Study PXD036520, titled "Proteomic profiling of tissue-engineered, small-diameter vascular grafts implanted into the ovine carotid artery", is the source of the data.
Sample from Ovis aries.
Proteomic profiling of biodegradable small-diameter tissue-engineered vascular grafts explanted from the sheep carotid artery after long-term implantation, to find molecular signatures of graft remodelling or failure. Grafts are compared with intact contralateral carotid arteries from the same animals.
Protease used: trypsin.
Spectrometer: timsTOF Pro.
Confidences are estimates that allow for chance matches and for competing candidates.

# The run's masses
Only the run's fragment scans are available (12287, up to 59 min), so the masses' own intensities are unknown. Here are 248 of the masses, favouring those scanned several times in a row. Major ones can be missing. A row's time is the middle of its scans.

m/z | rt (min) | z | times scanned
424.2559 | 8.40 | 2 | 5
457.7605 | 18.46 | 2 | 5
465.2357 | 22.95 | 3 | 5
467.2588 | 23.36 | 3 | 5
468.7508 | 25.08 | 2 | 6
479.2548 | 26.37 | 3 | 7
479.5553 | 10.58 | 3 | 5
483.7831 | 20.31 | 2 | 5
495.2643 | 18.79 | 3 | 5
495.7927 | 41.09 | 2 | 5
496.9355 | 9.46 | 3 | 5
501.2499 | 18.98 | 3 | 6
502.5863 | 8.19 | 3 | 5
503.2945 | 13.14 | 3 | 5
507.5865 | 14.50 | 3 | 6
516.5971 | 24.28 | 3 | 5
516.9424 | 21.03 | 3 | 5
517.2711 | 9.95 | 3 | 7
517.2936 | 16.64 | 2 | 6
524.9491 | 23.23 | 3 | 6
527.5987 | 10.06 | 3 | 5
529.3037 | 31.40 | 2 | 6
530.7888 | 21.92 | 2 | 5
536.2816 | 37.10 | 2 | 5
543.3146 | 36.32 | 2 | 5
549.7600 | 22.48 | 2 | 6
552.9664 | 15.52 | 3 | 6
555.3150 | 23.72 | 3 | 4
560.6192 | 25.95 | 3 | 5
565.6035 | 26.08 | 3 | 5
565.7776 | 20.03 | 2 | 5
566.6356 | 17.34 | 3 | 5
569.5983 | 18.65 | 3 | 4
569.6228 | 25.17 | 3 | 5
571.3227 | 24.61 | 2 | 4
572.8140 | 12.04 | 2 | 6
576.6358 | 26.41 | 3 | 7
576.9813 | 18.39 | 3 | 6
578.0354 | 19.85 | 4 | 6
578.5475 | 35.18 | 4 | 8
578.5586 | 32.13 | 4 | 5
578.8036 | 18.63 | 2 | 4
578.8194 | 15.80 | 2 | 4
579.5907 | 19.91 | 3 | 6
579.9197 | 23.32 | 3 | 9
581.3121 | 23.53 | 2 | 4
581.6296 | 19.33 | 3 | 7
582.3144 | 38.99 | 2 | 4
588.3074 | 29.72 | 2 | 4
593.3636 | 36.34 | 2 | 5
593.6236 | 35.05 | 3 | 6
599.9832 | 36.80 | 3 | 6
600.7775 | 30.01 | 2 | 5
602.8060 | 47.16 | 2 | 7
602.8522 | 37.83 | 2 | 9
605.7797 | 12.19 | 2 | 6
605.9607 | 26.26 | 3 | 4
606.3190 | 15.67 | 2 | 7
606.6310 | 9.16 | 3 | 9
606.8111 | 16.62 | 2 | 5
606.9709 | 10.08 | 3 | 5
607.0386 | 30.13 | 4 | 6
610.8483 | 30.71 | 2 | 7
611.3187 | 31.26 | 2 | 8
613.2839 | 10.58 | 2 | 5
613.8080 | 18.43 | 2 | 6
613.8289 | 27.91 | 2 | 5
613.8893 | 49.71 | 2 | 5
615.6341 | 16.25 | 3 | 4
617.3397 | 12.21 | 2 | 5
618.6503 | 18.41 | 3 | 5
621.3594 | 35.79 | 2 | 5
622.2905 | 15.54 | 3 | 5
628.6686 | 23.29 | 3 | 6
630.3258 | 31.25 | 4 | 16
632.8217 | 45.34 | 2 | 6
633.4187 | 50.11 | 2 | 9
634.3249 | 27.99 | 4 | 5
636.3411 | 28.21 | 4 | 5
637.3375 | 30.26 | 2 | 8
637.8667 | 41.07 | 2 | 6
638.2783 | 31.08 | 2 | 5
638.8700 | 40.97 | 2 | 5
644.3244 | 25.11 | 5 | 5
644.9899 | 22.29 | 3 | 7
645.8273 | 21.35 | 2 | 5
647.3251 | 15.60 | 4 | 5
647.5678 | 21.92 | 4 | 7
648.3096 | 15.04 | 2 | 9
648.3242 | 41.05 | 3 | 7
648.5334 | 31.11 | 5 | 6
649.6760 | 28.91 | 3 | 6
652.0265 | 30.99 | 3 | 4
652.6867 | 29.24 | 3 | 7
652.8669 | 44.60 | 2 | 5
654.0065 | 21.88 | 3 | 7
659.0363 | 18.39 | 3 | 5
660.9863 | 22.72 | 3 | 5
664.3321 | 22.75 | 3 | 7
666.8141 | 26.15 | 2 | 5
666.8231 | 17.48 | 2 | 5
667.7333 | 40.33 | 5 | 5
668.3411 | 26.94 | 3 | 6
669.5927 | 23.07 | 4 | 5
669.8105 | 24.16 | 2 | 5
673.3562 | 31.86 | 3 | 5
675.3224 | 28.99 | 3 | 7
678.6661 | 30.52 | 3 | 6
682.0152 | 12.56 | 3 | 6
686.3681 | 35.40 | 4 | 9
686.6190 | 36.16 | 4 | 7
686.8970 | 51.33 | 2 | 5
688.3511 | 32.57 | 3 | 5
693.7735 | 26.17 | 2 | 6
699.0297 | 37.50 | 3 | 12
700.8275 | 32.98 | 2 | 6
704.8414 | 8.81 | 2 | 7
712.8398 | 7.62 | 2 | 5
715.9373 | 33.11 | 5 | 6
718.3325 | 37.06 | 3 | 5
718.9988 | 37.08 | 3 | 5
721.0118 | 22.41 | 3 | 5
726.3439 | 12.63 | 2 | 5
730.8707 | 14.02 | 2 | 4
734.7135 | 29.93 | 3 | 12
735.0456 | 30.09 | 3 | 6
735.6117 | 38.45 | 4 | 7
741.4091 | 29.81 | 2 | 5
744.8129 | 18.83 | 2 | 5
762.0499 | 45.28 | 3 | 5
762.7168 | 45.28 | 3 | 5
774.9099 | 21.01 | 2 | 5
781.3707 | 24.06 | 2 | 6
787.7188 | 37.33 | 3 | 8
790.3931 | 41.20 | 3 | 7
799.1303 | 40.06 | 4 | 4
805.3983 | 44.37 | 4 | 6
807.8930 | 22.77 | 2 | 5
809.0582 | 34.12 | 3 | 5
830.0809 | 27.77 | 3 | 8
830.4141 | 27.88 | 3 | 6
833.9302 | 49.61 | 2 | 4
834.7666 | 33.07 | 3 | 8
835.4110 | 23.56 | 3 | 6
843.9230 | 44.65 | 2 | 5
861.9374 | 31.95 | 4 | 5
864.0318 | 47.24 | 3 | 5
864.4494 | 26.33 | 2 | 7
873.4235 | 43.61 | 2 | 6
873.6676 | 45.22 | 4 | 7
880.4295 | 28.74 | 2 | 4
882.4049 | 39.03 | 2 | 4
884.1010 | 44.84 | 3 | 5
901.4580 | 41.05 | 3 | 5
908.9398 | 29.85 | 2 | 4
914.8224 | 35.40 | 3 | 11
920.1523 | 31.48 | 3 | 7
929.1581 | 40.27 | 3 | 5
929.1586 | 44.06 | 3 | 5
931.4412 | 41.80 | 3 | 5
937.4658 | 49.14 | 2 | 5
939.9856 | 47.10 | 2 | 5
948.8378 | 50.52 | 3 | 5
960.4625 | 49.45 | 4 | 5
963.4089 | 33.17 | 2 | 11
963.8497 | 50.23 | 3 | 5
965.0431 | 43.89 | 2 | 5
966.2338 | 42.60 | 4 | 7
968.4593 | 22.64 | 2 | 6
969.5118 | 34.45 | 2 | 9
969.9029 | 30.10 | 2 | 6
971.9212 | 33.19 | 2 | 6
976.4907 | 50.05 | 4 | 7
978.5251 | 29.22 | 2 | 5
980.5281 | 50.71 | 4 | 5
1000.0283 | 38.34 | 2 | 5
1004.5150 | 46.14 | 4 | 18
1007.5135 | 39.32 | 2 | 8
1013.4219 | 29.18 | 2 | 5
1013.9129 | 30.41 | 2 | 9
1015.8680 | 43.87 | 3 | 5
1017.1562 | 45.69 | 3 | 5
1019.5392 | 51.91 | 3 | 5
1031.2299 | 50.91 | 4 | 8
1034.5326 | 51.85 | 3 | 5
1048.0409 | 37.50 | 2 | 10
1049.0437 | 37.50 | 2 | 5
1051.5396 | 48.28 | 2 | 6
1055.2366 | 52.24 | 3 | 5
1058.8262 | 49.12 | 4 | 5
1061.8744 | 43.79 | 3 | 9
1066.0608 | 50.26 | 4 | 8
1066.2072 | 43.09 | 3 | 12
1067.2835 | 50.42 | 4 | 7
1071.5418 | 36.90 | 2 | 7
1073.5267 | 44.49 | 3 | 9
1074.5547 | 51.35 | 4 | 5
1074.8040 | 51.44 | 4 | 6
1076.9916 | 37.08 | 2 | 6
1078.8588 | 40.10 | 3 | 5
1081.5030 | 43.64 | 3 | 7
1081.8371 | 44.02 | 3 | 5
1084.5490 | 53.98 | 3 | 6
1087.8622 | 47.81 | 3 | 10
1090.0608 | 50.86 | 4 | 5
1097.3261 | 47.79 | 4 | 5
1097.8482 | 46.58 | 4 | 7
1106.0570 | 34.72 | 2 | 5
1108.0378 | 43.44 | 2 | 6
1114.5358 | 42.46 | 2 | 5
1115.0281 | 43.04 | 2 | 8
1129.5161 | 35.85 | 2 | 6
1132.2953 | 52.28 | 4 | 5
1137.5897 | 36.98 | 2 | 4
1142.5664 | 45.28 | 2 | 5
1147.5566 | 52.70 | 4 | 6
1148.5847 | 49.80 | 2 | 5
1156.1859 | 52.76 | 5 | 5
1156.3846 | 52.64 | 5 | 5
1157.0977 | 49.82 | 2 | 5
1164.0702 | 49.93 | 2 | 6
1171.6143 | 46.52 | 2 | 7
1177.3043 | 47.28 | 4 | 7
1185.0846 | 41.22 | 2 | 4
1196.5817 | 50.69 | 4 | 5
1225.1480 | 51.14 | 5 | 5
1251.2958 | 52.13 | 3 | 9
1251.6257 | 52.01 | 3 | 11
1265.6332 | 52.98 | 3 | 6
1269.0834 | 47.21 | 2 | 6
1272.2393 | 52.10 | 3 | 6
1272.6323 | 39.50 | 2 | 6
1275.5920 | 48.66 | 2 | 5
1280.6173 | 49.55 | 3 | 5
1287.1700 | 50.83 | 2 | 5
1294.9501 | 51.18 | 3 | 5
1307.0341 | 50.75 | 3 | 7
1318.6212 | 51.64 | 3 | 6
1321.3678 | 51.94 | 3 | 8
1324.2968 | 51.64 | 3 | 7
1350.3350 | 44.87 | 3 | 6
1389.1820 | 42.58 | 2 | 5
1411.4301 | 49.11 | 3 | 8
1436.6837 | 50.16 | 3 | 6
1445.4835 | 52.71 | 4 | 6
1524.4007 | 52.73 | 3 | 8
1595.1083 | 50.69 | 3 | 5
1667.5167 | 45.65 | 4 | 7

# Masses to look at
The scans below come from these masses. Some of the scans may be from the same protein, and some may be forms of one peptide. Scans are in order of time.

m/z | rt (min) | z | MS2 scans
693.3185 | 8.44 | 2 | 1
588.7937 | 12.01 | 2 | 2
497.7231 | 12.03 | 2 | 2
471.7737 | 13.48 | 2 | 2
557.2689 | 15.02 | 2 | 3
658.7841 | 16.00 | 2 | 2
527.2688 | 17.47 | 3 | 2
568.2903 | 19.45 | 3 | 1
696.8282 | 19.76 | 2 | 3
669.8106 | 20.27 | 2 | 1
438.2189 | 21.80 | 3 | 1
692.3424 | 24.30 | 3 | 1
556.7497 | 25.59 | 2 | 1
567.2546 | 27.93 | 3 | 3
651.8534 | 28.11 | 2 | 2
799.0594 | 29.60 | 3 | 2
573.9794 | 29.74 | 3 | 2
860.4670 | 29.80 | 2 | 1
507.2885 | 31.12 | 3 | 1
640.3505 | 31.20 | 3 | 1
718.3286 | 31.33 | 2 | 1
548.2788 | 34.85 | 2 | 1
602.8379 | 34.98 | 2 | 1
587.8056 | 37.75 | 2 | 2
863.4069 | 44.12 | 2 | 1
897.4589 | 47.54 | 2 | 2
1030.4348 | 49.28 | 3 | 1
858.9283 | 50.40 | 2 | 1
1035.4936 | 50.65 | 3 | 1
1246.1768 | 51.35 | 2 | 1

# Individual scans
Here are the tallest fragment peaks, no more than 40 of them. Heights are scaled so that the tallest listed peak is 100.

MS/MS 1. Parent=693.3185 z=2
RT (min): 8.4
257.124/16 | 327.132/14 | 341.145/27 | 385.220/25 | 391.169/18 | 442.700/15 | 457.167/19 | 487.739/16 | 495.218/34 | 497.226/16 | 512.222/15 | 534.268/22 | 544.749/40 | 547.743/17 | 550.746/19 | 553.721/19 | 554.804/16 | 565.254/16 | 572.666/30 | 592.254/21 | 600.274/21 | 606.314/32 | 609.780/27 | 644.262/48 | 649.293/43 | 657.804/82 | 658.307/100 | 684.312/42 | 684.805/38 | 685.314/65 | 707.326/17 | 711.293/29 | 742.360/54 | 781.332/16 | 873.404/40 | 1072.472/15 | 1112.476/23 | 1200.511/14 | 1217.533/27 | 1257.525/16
Best candidate: APENTMHAMQQK, 99%
From: Uncharacterized protein (JEQ12_018405, A0A6P7E9J3)
Peak annotations: 534.27 y4 | 742.36 y6 | 873.40 y7 | 487.74 y8++ | 544.75 y9++ | 1217.53 y10 | 657.80 y11++ | 644.26 b6 | 781.33 b7 | 391.17 b7++ | 385.22 y3-H2O | 1200.51 y10-NH3 | 600.27 y10-H2O++ | 649.29 y11-NH3++ | 495.22 b5-H2O | 684.31 precursor-H2O++ | 684.81 precursor-NH3++ | 257.12 int. QQ | 341.15 int. PEN | 658.31 y11++ isotope

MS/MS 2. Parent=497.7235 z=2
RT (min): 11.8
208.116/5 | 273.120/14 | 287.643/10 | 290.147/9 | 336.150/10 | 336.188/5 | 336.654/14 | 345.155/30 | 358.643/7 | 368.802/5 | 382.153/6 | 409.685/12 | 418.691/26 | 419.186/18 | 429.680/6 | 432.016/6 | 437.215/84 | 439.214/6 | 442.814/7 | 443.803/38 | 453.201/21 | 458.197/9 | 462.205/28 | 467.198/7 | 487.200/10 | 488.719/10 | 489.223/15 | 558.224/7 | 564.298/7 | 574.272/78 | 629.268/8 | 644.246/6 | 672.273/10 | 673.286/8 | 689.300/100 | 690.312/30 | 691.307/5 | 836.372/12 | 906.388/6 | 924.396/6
Best candidate: ASFN[Deamidated]HFDR, 99%
From: Uncharacterized protein (JEQ12_018405, A0A6P7E9J3)
Peak annotations: 290.15 y2 | 437.22 y3 | 574.27 y4 | 287.64 y4++ | 689.30 y5 | 345.16 y5++ | 836.37 y6 | 418.69 y6++ | 462.21 y7++ | 558.22 b5 | 273.12 y2-NH3 | 672.27 y5-NH3 | 336.15 y5-H2O++ | 409.69 y6-H2O++ | 906.39 y7-NH3 | 453.20 y7-H2O++ | 488.72 precursor-H2O++

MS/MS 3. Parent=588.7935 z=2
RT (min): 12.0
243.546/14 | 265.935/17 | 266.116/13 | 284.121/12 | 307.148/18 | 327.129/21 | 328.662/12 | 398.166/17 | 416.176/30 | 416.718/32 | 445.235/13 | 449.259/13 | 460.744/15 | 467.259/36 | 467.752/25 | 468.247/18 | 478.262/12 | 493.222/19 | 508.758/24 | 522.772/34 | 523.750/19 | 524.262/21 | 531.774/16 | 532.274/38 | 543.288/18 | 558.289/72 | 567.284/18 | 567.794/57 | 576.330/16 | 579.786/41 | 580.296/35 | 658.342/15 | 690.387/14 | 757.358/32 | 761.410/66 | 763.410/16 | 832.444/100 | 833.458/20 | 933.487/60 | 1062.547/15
Best candidate: [Carbamyl]-AETAANRIC[Carbamidomethyl]K, 90%
From: Uncharacterized protein (JEQ12_018405, A0A6P7E9J3)
Peak annotations: 307.15 y2 | 576.33 y4 | 761.41 y6 | 832.44 y7 | 416.72 y7++ | 933.49 y8 | 467.26 y8++ | 1062.55 y9 | 531.77 y9++ | 416.18 b4 | 757.36 b7 | 522.77 y9-H2O++ | 327.13 b3-H2O | 398.17 b4-H2O | 579.79 precursor-H2O++

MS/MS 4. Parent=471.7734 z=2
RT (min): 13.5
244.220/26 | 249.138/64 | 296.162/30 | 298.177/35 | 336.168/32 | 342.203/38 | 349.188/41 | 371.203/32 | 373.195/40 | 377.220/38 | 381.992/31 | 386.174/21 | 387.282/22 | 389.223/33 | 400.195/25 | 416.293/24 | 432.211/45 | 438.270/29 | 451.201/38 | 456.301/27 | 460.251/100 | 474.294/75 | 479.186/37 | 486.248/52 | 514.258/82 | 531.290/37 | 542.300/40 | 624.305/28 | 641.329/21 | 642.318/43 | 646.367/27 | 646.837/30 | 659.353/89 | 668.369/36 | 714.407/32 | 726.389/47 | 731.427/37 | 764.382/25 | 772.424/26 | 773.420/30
Best candidate: GLLQAAQNK, 99%
From: Laminin subunit beta-2 (JEQ12_008477, A0A835ZWB6)
Peak annotations: 460.25 y4 | 531.29 y5 | 659.35 y6 | 772.42 y7 | 371.20 y3-H2O | 514.26 y5-NH3 | 642.32 y6-NH3

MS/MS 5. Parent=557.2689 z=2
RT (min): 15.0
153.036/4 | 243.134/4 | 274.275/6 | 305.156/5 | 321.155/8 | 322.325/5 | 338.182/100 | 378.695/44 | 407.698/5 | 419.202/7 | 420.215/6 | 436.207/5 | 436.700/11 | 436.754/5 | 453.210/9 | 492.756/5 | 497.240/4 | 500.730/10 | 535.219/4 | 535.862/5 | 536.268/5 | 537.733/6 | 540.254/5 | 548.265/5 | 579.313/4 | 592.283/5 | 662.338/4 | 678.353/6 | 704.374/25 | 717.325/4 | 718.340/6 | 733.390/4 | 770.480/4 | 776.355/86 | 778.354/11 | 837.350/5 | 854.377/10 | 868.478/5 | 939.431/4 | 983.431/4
Best candidate: LEDFRDYR, 99%
From: Uncharacterized protein (JEQ12_018405, A0A6P7E9J3)
Peak annotations: 338.18 y2 | 453.21 y3 | 305.16 y4++ | 378.70 y5++ | 436.21 y6++ | 500.73 y7++ | 243.13 b2 | 776.36 b6 | 939.43 b7 | 321.16 y2-NH3 | 592.28 y4-NH3 | 854.38 y6-NH3 | 983.43 y7-NH3 | 548.27 precursor-H2O++ | 419.20 int. DFR

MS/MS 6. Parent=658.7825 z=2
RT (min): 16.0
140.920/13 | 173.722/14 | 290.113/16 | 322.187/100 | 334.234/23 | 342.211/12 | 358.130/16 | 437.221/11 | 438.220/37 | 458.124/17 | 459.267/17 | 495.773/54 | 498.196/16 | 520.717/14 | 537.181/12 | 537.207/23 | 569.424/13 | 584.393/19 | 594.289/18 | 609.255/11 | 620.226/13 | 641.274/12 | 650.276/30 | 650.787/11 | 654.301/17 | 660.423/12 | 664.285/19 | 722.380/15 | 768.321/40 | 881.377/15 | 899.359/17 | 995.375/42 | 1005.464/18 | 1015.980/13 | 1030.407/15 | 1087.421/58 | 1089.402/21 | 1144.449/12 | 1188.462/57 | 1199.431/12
Best candidate: KTGMMDTDDFR, 99%
From: Uncharacterized protein (JEQ12_018405, A0A6P7E9J3)
Peak annotations: 322.19 y2 | 437.22 y3 | 768.32 y6 | 899.36 y7 | 1030.41 y8 | 1087.42 y9 | 1188.46 y10 | 664.29 b6 | 995.38 b9 | 498.20 b9++ | 650.28 precursor-NH3++

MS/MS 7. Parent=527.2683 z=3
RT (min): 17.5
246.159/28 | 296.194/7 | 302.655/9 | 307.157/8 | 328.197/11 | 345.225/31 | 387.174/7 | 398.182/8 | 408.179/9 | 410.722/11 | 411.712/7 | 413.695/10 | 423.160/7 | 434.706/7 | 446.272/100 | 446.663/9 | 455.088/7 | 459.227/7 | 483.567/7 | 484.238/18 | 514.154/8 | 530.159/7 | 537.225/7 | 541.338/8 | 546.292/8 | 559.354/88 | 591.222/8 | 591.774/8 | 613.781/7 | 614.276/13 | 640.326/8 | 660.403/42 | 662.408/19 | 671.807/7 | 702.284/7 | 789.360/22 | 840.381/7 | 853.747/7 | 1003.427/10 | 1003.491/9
Best candidate: IKGC[Carbamidomethyl]TDNMTLTVAR, 90%
From: Uncharacterized protein (JEQ12_011529, A0A6P7DB24)
Peak annotations: 246.16 y2 | 345.23 y3 | 446.27 y4 | 559.35 y5 | 660.40 y6 | 789.36 b7 | 328.20 y3-NH3 | 541.34 y5-H2O | 1003.49 y9-NH3 | 1003.43 b9-H2O

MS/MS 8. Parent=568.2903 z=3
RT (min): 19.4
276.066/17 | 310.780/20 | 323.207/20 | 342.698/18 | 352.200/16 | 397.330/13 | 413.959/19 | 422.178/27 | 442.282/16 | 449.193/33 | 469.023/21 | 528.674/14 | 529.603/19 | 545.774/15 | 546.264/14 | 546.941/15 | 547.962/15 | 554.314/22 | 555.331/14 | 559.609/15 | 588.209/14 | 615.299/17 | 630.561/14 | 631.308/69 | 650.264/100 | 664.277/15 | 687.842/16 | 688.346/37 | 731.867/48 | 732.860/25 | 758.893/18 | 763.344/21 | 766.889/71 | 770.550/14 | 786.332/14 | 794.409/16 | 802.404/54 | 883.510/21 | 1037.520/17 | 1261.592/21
Best candidate: VAASIGNAQKLPMC[Carbamidomethyl]DK, 99%
From: Uncharacterized protein (JEQ12_011529, A0A6P7DB24)
Peak annotations: 422.18 y3 | 650.26 y5 | 763.34 y6 | 545.77 y9++ | 1261.59 y11 | 631.31 y11++ | 687.84 y12++ | 766.89 y14++ | 802.40 y15++ | 794.41 b9-H2O | 276.07 int. C[Carbamidomethyl]D

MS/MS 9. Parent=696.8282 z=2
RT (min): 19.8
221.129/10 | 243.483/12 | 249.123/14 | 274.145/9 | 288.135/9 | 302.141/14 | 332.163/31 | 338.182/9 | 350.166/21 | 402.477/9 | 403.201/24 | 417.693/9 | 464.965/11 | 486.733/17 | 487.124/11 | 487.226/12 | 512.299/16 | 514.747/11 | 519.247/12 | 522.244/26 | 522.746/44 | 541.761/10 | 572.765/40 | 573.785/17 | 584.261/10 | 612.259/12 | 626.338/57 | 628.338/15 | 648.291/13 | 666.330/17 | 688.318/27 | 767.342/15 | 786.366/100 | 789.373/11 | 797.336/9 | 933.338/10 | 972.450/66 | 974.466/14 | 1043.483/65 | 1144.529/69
Best candidate: TFTAWC[Carbamidomethyl]NSHLR, 99%
From: Uncharacterized protein (JEQ12_018405, A0A6P7E9J3)
Peak annotations: 512.30 y4 | 626.34 y5 | 786.37 y6 | 972.45 y7 | 486.73 y7++ | 1043.48 y8 | 522.24 y8++ | 1144.53 y9 | 572.77 y9++ | 249.12 b2 | 350.17 b3 | 332.16 b3-H2O | 403.20 b4-H2O | 221.13 a2 | 688.32 precursor-NH3++ | 338.18 int. SHL

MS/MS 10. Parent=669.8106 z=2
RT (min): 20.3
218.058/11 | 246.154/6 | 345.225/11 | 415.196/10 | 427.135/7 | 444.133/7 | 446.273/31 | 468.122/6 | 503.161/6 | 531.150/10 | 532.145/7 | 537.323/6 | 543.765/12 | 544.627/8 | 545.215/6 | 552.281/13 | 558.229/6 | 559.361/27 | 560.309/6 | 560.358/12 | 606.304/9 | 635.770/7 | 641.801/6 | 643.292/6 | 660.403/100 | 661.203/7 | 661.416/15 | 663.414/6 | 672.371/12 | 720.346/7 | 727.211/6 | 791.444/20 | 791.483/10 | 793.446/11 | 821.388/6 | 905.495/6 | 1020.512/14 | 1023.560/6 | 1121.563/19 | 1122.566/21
Relative to scan 7, this peptide measures about 241.18 Da lighter. The peaks in common include that scan's y2, y3, y4, y5 and y6.
Best candidate: GC[Carbamidomethyl]TDNMTLTVAR, 99%
From: Uncharacterized protein (JEQ12_011529, A0A6P7DB24)
Peak annotations: 246.15 y2 | 345.23 y3 | 446.27 y4 | 559.36 y5 | 660.40 y6 | 791.44 y7 | 905.50 y8 | 1020.51 y9 | 1121.56 y10 | 218.06 b2 | 552.28 y10-H2O++ | 531.15 b5-NH3 | 661.20 b6-H2O | 1122.57 y10 isotope

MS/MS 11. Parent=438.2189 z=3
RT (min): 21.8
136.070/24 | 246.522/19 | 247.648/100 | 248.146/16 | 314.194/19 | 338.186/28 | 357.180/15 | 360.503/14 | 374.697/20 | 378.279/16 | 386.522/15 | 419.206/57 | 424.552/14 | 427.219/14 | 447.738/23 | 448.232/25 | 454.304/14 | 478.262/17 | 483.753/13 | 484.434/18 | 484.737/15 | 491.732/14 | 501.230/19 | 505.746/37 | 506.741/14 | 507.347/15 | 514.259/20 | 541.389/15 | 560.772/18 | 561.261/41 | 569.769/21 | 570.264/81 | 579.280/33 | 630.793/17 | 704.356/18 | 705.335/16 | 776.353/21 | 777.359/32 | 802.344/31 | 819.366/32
Best candidate: no confident match

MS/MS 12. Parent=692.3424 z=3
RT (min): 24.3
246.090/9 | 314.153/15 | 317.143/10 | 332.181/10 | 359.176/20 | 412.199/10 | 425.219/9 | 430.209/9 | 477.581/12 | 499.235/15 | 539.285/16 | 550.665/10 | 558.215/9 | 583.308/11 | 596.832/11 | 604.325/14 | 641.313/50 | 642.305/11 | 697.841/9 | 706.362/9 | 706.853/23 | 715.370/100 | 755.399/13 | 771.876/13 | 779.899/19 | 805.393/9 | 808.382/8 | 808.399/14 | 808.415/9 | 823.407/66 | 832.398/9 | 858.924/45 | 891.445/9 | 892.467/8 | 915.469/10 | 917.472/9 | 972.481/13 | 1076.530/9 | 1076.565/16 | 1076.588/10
Best candidate: MNLASEPQEALHIGSAHNR, 90%
From: Uncharacterized protein (JEQ12_011529, A0A6P7DB24)
Peak annotations: 641.31 y6 | 891.45 y8 | 715.37 y13++ | 779.90 y14++ | 823.41 y15++ | 858.92 y16++ | 915.47 y17++ | 972.48 y18++ | 246.09 b2 | 359.18 b3 | 430.21 b4 | 706.36 y13-H2O++ | 706.85 y13-NH3++ | 412.20 b4-H2O | 499.24 b5-H2O | 539.29 int. PQEAL

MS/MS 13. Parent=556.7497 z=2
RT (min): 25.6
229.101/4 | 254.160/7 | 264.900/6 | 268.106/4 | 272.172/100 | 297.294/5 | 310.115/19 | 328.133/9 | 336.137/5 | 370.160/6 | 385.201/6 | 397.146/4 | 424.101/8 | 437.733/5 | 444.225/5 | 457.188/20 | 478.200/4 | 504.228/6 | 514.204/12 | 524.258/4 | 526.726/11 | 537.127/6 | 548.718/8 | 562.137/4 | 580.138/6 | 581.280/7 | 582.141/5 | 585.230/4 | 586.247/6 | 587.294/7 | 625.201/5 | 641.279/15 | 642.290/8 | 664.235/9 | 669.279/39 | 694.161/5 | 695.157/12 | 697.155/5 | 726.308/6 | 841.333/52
Best candidate: C[Pyro-carbamidomethyl]IAGFHGDPR, 35%
From: Laminin subunit beta-2 (JEQ12_008477, A0A835ZWB6), if the peptide is right
Peak annotations: 272.17 y2 | 444.23 y4 | 581.28 y5 | 328.13 b3 | 669.28 b6 | 726.31 b7 | 841.33 b8 | 254.16 y2-H2O | 229.10 a2 | 310.12 int. HGD | 457.19 int. FHGD

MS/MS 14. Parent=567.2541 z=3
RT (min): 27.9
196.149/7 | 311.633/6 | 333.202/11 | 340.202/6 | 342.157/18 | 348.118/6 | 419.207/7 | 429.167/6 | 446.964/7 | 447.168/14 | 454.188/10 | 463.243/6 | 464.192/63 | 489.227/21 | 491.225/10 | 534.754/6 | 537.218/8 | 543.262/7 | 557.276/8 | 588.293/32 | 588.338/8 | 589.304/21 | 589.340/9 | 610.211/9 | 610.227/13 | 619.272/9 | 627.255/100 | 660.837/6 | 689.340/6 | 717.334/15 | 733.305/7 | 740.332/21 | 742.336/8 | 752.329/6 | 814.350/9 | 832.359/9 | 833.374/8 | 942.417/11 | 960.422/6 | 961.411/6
Best candidate: GHFFVEDQIYC[Carbamidomethyl]ER, 99%
From: Uncharacterized protein (JEQ12_011529, A0A6P7DB24)
Peak annotations: 464.19 y3 | 627.26 y4 | 740.33 y5 | 342.16 b3 | 489.23 b4 | 588.29 b5 | 717.33 b6 | 832.36 b7 | 960.42 b8 | 447.17 y3-NH3 | 610.23 y4-NH3 | 814.35 b7-H2O | 942.42 b8-H2O | 689.34 a6

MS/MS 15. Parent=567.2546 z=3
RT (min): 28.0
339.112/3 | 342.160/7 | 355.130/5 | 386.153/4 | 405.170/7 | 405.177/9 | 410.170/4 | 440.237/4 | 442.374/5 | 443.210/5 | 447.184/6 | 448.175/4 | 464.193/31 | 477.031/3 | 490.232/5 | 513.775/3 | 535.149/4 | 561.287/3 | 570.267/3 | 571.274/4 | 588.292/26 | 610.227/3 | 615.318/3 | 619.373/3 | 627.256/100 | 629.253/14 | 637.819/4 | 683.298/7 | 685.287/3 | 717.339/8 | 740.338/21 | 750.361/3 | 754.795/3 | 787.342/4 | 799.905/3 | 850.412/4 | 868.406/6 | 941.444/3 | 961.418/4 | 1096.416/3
Same precursor as scan 14 and at about the same time. Shared peaks include that scan's b3, b5, b6, y3, y4 and y5.
Best candidate: GHFFVEDQIYC[Carbamidomethyl]ER, 99%
From: Uncharacterized protein (JEQ12_011529, A0A6P7DB24)
Peak annotations: 464.19 y3 | 627.26 y4 | 740.34 y5 | 868.41 y6 | 342.16 b3 | 588.29 b5 | 717.34 b6 | 610.23 y4-NH3

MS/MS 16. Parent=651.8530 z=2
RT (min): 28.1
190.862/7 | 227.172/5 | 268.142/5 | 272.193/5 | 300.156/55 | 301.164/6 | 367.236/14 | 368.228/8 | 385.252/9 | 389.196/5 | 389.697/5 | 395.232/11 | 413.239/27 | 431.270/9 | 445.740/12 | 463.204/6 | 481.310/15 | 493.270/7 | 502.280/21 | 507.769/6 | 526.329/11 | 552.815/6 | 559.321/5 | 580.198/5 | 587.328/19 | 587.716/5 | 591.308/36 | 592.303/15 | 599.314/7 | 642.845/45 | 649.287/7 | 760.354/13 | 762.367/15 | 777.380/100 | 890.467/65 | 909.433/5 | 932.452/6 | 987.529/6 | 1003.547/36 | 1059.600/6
Best candidate: EGLLLWC[Carbamidomethyl]QRK, 99%
From: Uncharacterized protein (JEQ12_018405, A0A6P7E9J3)
Peak annotations: 431.27 y3 | 591.31 y4 | 777.38 y5 | 389.20 y5++ | 890.47 y6 | 445.74 y6++ | 1003.55 y7 | 502.28 y7++ | 587.33 y9++ | 300.16 b3 | 413.24 b4 | 526.33 b5 | 760.35 y5-NH3 | 395.23 b4-H2O | 642.85 precursor-H2O++

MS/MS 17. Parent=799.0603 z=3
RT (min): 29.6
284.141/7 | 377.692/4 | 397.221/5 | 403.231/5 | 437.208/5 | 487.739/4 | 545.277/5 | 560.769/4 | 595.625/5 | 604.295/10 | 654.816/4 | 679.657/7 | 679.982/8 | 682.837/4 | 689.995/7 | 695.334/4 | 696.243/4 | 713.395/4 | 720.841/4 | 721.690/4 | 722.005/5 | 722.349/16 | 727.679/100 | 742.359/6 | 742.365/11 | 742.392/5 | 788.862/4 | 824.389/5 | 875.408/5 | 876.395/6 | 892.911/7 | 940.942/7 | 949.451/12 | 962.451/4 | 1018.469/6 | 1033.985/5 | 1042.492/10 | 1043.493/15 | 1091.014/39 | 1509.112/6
Best candidate: TIPWLENRAPENTMHAMQQK, 90%
From: Uncharacterized protein (JEQ12_018405, A0A6P7E9J3)
Peak annotations: 403.23 y3 | 742.37 y6 | 437.21 y7++ | 487.74 y8++ | 892.91 y15++ | 949.45 y16++ | 1042.49 y17++ | 695.33 y17+++ | 1091.01 y18++ | 727.68 y18+++ | 940.94 y16-NH3++ | 1033.99 y17-NH3++ | 397.22 int. IPW

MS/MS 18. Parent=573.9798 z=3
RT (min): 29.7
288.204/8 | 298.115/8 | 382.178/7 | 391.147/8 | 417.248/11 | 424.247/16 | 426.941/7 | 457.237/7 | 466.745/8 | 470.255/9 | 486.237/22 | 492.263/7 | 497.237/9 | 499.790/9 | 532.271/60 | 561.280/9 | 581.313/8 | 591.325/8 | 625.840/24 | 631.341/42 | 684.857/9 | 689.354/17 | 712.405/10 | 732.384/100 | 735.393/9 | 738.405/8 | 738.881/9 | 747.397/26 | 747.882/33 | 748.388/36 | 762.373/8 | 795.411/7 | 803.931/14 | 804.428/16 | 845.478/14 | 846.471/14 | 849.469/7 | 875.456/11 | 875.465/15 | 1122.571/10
Best candidate: ILAGDKNYITVDELR, 99%
From: Uncharacterized protein (JEQ12_018405, A0A6P7E9J3)
Peak annotations: 288.20 y2 | 417.25 y3 | 532.27 y4 | 631.34 y5 | 732.38 y6 | 845.48 y7 | 1122.57 y9 | 625.84 y10++ | 747.40 y13++ | 803.93 y14++ | 470.26 b5 | 712.41 b7 | 875.47 b8 | 738.88 y13-NH3++ | 795.41 y14-NH3++ | 804.43 y14++ isotope

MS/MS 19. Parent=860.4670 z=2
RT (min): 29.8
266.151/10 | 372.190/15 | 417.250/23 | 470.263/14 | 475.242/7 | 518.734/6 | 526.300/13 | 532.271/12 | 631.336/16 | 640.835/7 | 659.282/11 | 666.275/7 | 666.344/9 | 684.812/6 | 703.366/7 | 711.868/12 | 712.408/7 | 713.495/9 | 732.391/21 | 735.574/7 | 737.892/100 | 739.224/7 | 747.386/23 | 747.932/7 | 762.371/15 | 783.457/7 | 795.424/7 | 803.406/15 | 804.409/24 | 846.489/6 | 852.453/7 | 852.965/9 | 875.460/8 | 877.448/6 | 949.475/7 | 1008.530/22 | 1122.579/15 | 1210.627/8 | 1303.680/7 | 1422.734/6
The same neutral mass as scan 18, in a different charge state and at about the same time. The peaks in common include scan 18's b7, b8, y3, y4, y5, y6, y9 and y13++.
Best candidate: ILAGDKNYITVDELR, 99%
From: Uncharacterized protein (JEQ12_018405, A0A6P7E9J3)
Peak annotations: 417.25 y3 | 532.27 y4 | 631.34 y5 | 732.39 y6 | 1008.53 y8 | 1122.58 y9 | 1422.73 y12 | 711.87 y12++ | 747.39 y13++ | 470.26 b5 | 712.41 b7 | 875.46 b8 | 1303.68 b12 | 795.42 y14-NH3++ | 372.19 int. AGDK

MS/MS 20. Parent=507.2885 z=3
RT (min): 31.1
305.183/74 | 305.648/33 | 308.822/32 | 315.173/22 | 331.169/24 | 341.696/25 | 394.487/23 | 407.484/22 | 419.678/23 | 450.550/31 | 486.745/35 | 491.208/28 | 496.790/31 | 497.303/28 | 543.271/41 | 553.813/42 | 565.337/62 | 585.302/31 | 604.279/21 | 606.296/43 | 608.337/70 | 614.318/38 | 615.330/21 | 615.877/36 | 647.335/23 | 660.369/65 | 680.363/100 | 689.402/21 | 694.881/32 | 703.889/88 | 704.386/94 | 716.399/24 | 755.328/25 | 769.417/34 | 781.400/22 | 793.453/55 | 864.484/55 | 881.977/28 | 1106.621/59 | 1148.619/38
Best candidate: ISNVNKALDFIASK, 99%
From: Uncharacterized protein (JEQ12_018405, A0A6P7E9J3)
Peak annotations: 305.18 y3 | 565.34 y5 | 680.36 y6 | 793.45 y7 | 864.48 y8 | 496.79 y9++ | 1106.62 y10 | 553.81 y10++ | 660.37 y12++ | 703.89 y13++ | 608.34 b11++ | 694.88 y13-H2O++ | 704.39 y13++ isotope

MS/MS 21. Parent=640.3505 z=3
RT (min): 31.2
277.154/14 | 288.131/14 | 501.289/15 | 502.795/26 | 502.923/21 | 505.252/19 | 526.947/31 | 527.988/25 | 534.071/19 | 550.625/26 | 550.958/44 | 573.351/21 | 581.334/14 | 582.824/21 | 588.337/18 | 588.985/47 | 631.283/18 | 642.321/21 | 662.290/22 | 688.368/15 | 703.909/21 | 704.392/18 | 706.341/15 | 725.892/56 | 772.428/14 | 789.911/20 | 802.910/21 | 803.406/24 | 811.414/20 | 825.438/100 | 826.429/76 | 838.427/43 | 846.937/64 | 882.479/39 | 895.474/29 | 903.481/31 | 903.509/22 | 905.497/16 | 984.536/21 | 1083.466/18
Best candidate: ILAGDK[Carbamyl]NYITVDELRR, 20% / [Carbamyl]-ILAGDKNYITVDELRR, 15%
These differ only in where the modification sits.
From: Uncharacterized protein (JEQ12_018405, A0A6P7E9J3), if the peptide is right
Peak annotations (top candidate): 573.35 y4 | 688.37 y5 | 501.29 y8++ | 582.82 y9++ | 811.41 y13++ | 846.94 y14++ | 903.48 y15++ | 984.54 y8-NH3 | 802.91 y13-NH3++ | 838.43 y14-NH3++ | 803.41 y13-NH3++ isotope

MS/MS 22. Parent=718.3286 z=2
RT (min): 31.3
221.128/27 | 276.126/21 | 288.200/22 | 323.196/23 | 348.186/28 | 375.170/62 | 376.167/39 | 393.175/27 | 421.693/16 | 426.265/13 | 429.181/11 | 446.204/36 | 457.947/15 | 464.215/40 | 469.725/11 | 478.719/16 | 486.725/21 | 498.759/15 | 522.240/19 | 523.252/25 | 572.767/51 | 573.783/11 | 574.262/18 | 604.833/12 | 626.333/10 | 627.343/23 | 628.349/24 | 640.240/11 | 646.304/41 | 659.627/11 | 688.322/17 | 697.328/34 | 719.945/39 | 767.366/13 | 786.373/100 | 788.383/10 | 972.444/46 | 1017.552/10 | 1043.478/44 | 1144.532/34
Relative to scan 9, the neutral mass is about 43.00 Da heavier. Recurring here: scan 9's y5, y6, y7, y7++, y8, y8++, y9 and y9++. Shifted by that mass: that scan's b3 to 393.18.
Best candidate: [Carbamyl]-TFTAWC[Carbamidomethyl]NSHLR, 90%
From: Uncharacterized protein (JEQ12_018405, A0A6P7E9J3)
Peak annotations: 288.20 y2 | 626.33 y5 | 786.37 y6 | 972.44 y7 | 486.73 y7++ | 1043.48 y8 | 522.24 y8++ | 1144.53 y9 | 572.77 y9++ | 646.30 y10++ | 393.18 b3 | 464.22 b4 | 375.17 b3-H2O | 446.20 b4-H2O

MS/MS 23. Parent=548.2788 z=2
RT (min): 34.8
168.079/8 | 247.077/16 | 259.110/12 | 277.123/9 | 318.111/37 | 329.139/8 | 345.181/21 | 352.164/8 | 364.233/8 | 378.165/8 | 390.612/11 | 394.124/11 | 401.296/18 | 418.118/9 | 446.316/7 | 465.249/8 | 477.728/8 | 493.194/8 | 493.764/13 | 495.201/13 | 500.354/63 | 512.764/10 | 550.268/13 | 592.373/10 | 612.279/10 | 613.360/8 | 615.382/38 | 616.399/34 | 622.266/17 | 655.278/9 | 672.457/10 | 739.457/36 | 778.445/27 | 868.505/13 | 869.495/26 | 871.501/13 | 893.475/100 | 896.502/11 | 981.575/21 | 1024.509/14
Best candidate: AMDYDVLLR, 99%
From: Laminin subunit beta-2 (JEQ12_008477, A0A835ZWB6)
Peak annotations: 500.35 y4 | 615.38 y5 | 778.45 y6 | 893.48 y7 | 1024.51 y8 | 512.76 y8++ | 318.11 b3 | 378.17 int. YDV | 394.12 int. DYD | 493.19 int. DYDV

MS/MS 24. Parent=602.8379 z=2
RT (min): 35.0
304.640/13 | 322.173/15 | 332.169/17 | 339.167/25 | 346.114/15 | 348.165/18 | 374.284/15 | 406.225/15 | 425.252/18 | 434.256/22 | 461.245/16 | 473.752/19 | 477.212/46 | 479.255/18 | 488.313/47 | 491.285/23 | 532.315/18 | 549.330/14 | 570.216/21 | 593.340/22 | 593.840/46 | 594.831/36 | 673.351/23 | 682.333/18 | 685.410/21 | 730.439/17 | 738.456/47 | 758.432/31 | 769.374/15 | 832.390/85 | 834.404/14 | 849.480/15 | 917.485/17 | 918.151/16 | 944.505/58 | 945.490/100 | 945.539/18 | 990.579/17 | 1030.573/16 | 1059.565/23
Best candidate: [Gln->pyro-Glu]-QLNQHLDLLK, 98%
From: Laminin subunit beta-2 (JEQ12_008477, A0A835ZWB6)
Peak annotations: 488.31 y4 | 738.46 y6 | 339.17 b3 | 832.39 b7 | 945.49 b8 | 849.48 y7-NH3 | 425.25 y7-NH3++ | 917.49 a8 | 593.84 precursor-H2O++

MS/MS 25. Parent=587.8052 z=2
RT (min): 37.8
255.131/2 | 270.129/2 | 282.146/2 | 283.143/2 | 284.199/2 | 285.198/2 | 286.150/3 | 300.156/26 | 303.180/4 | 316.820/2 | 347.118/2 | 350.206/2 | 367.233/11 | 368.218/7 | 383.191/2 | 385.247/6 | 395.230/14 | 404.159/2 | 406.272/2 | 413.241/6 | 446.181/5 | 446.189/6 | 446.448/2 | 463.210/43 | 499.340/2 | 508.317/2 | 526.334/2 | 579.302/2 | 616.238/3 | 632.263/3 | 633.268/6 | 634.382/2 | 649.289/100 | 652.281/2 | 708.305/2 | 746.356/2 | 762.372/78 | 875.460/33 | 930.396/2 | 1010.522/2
Compared with scan 16, this peptide measures about 128.10 Da lighter. The peaks in common include that scan's b3, b4 and b5. Shifted by that mass: that scan's y3 to 303.18 (y2 here), y4 to 463.21 (y3 here), y5 to 649.29 (y4 here), y6 to 762.37 (y5 here), y7 to 875.46 (y6 here).
Best candidate: EGLLLWC[Carbamidomethyl]QR, 99%
From: Uncharacterized protein (JEQ12_018405, A0A6P7E9J3)
Peak annotations: 303.18 y2 | 463.21 y3 | 649.29 y4 | 762.37 y5 | 875.46 y6 | 300.16 b3 | 413.24 b4 | 526.33 b5 | 286.15 y2-NH3 | 446.18 y3-NH3 | 632.26 y4-NH3 | 282.15 b3-H2O | 395.23 b4-H2O | 508.32 b5-H2O | 385.25 a4 | 579.30 precursor-NH3++ | 284.20 int. GLL | 347.12 int. WC[Carbamidomethyl]

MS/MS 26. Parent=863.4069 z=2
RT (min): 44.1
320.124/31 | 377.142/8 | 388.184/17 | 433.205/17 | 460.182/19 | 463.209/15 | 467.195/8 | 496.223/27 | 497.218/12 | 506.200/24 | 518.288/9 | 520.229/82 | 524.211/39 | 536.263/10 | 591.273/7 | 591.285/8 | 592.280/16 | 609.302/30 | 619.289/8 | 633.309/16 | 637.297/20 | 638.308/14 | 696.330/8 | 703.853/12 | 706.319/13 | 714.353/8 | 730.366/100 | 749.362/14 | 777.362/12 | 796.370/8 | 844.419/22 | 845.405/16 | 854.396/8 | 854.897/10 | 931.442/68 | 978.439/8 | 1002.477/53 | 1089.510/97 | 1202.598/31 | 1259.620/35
Best candidate: DGFFGLSASNPLGC[Carbamidomethyl]QR, 99%
From: Laminin subunit beta-2 (JEQ12_008477, A0A835ZWB6)
Peak annotations: 463.21 y3 | 520.23 y4 | 633.31 y5 | 730.37 y6 | 844.42 y7 | 931.44 y8 | 1002.48 y9 | 1089.51 y10 | 1202.60 y11 | 1259.62 y12 | 703.85 y13++ | 320.12 b3 | 467.20 b4 | 524.21 b5 | 637.30 b6 | 506.20 b5-H2O | 619.29 b6-H2O | 706.32 b7-H2O | 777.36 b8-H2O | 978.44 b10-H2O | 496.22 a5 | 609.30 a6 | 854.40 precursor-H2O++ | 854.90 precursor-NH3++

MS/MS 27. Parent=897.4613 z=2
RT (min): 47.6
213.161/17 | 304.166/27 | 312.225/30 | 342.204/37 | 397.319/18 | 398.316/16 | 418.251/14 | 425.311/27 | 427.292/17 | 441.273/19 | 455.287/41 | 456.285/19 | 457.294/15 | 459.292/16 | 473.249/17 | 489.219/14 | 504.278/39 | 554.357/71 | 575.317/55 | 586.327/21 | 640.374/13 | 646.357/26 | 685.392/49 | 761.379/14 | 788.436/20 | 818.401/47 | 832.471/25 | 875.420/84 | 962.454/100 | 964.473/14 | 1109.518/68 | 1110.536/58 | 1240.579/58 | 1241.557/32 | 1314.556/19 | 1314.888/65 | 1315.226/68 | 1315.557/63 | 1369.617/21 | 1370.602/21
Best candidate: VLVLEMFSGGDAASLER, 99%
From: Laminin subunit beta-2 (JEQ12_008477, A0A835ZWB6)
Peak annotations: 304.17 y2 | 504.28 y4 | 575.32 y5 | 646.36 y6 | 761.38 y7 | 818.40 y8 | 875.42 y9 | 962.45 y10 | 1109.52 y11 | 1240.58 y12 | 1369.62 y13 | 213.16 b2 | 312.23 b3 | 425.31 b4 | 554.36 b5 | 685.39 b6 | 832.47 b7 | 397.32 a4 | 342.20 int. VLE | 455.29 int. LVLE

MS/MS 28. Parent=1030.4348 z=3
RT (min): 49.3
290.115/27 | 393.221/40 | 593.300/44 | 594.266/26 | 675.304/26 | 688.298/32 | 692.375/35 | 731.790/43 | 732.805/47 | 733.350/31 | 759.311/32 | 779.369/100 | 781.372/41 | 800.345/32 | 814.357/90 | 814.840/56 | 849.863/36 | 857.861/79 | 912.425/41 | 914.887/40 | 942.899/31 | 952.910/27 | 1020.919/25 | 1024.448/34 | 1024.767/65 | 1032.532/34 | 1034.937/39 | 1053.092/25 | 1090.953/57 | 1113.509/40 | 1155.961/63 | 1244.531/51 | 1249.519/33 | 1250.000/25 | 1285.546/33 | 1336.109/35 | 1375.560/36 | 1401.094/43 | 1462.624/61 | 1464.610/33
Best candidate: TGMMDTDDFRAC[Carbamidomethyl]LISMGYNMGEAEFAR, 90%
From: Uncharacterized protein (JEQ12_018405, A0A6P7E9J3)
Peak annotations: 393.22 y3 | 593.30 y5 | 779.37 y7 | 1024.45 y9 | 594.27 y10++ | 1244.53 y11 | 1375.56 y12 | 688.30 y12++ | 1462.62 y13 | 290.12 b3 | 814.36 b14++ | 857.86 b15++ | 1155.96 b20++ | 914.89 b16-NH3++ | 942.90 b17-H2O++ | 1024.77 precursor-NH3+++

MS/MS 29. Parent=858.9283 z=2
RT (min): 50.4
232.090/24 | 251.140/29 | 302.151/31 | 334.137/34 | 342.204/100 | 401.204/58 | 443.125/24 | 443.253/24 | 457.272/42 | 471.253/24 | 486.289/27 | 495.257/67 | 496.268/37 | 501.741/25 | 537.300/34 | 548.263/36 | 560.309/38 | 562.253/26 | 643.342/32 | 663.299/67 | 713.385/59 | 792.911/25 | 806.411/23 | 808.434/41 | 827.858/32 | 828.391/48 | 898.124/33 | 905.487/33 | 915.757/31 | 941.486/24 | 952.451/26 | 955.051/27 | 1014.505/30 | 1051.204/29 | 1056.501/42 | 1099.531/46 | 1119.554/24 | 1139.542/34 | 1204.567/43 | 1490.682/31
Best candidate: LLDTAFDLDAFKNFS, 99%
From: Oxoglutarate dehydrogenase (OGDH, A0AC11ASV3)
Peak annotations: 495.26 y4 | 828.39 y7 | 941.49 y8 | 1056.50 y9 | 1490.68 y13 | 342.20 b3 | 443.25 b4 | 806.41 b14++ | 643.34 b6-H2O | 401.20 int. LDTA

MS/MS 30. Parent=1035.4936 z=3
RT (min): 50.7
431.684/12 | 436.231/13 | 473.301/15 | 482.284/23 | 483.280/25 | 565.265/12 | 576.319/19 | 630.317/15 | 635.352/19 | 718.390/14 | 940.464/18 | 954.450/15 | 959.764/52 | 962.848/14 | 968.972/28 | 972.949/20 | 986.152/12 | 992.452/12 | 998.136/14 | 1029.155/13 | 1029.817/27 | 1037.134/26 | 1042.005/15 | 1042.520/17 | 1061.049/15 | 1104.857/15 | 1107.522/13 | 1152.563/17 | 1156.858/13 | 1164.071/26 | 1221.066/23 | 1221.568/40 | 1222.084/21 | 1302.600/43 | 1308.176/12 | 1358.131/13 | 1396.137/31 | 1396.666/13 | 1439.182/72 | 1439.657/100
Best candidate: LISWYDNEFGYSN[Deamidated]RVVDLMVHMASKE, 70%
From: Glyceraldehyde-3-phosphate dehydrogenase (GAPDH, Q28554), if the peptide is right
Peak annotations: 565.27 y5 | 630.32 y11++ | 940.46 y16++ | 968.97 y17++ | 1042.52 y18++ | 1164.07 y20++ | 1221.57 y21++ | 1396.14 y23++ | 1439.66 y24++ | 972.95 b16++ | 1152.56 b19++ | 482.28 b4-H2O | 1029.82 precursor-NH3+++

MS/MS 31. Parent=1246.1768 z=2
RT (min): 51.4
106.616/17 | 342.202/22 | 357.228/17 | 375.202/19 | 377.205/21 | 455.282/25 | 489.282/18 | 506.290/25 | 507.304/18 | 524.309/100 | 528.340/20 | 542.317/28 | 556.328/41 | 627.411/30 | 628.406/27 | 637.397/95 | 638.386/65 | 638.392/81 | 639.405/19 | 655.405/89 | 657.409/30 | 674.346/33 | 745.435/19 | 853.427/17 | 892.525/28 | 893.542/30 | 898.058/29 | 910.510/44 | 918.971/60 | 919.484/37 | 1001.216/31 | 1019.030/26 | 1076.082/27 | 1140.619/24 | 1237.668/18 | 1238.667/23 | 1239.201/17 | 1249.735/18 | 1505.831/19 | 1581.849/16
Best candidate: VLELSIPASPEQIQQLAGEIAER, 90%
From: Laminin subunit beta-2 (JEQ12_008477, A0A835ZWB6)
Peak annotations: 375.20 y3 | 674.35 y6 | 1581.85 y14 | 918.97 y17++ | 1019.03 y19++ | 342.20 b3 | 455.28 b4 | 542.32 b5 | 655.41 b6 | 910.51 b9 | 1505.83 b14 | 524.31 b5-H2O | 637.40 b6-H2O | 892.53 b9-H2O | 627.41 a6 | 1237.67 precursor-NH3++

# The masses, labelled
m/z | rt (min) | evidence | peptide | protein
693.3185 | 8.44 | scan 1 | APENTMHAMQQK | Uncharacterized protein (A0A6P7E9J3)
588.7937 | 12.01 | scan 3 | [Carbamyl]-AETAANRIC[Carbamidomethyl]K | Uncharacterized protein (A0A6P7E9J3)
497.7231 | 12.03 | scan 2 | ASFN[Deamidated]HFDR | Uncharacterized protein (A0A6P7E9J3)
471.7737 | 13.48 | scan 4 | GLLQAAQNK | Laminin subunit beta-2 (A0A835ZWB6)
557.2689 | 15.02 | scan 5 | LEDFRDYR | Uncharacterized protein (A0A6P7E9J3)
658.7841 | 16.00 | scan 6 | KTGMMDTDDFR | Uncharacterized protein (A0A6P7E9J3)
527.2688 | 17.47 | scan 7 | IKGC[Carbamidomethyl]TDNMTLTVAR | Uncharacterized protein (A0A6P7DB24)
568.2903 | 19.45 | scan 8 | VAASIGNAQKLPMC[Carbamidomethyl]DK | Uncharacterized protein (A0A6P7DB24)
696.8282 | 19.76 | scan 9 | TFTAWC[Carbamidomethyl]NSHLR | Uncharacterized protein (A0A6P7E9J3)
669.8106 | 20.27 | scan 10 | GC[Carbamidomethyl]TDNMTLTVAR | Uncharacterized protein (A0A6P7DB24)
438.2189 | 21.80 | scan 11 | unassigned | -
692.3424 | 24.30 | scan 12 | MNLASEPQEALHIGSAHNR | Uncharacterized protein (A0A6P7DB24)
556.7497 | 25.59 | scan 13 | C[Pyro-carbamidomethyl]IAGFHGDPR (only a guess) | Laminin subunit beta-2 (A0A835ZWB6), if the peptide is right
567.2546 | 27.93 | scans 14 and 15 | GHFFVEDQIYC[Carbamidomethyl]ER | Uncharacterized protein (A0A6P7DB24)
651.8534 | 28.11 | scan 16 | EGLLLWC[Carbamidomethyl]QRK | Uncharacterized protein (A0A6P7E9J3)
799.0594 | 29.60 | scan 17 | TIPWLENRAPENTMHAMQQK | Uncharacterized protein (A0A6P7E9J3)
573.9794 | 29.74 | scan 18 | ILAGDKNYITVDELR | Uncharacterized protein (A0A6P7E9J3)
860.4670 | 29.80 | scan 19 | ILAGDKNYITVDELR | Uncharacterized protein (A0A6P7E9J3)
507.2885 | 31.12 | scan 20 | ISNVNKALDFIASK | Uncharacterized protein (A0A6P7E9J3)
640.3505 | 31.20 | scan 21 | ILAGDK[Carbamyl]NYITVDELRR (only a guess) | Uncharacterized protein (A0A6P7E9J3), if the peptide is right
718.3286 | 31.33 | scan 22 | [Carbamyl]-TFTAWC[Carbamidomethyl]NSHLR | Uncharacterized protein (A0A6P7E9J3)
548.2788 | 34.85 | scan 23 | AMDYDVLLR | Laminin subunit beta-2 (A0A835ZWB6)
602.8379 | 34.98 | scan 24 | [Gln->pyro-Glu]-QLNQHLDLLK | Laminin subunit beta-2 (A0A835ZWB6)
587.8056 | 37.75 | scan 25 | EGLLLWC[Carbamidomethyl]QR | Uncharacterized protein (A0A6P7E9J3)
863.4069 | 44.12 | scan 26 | DGFFGLSASNPLGC[Carbamidomethyl]QR | Laminin subunit beta-2 (A0A835ZWB6)
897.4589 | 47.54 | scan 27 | VLVLEMFSGGDAASLER | Laminin subunit beta-2 (A0A835ZWB6)
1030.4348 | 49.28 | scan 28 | TGMMDTDDFRAC[Carbamidomethyl]LISMGYNMGEAEFAR | Uncharacterized protein (A0A6P7E9J3)
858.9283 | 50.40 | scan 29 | LLDTAFDLDAFKNFS | OGDH
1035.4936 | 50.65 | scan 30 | LISWYDNEFGYSN[Deamidated]RVVDLMVHMASKE (uncertain) | GAPDH, if the peptide is right
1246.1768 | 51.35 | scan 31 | VLELSIPASPEQIQQLAGEIAER | Laminin subunit beta-2 (A0A835ZWB6)

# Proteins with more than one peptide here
- Scans 1, 2, 3, 5, 6, 9, 16, 17, 18, 19, 20, 22, 25 and 28: 12 peptides of Uncharacterized protein (JEQ12_018405, A0A6P7E9J3). These scans cover residues 36-46, 90-103, 148-157, 255-264, 293-320, 753-760, 789-816 and 857-871 of its 914 residues. Scan 21 may belong here too.
- Scans 4, 23, 24, 26, 27 and 31: 6 peptides of Laminin subunit beta-2 (JEQ12_008477, A0A835ZWB6). These scans cover residues 1377-1392, 1541-1549, 1647-1663, 2236-2245, 2463-2485 and 2663-2671 of its 2721 residues. Scan 13 may belong here too.
- Scans 7, 8, 10, 12, 14 and 15: 5 peptides of Uncharacterized protein (JEQ12_011529, A0A6P7DB24). These scans cover residues 70-83, 104-122, 247-262 and 297-309 of its 329 residues.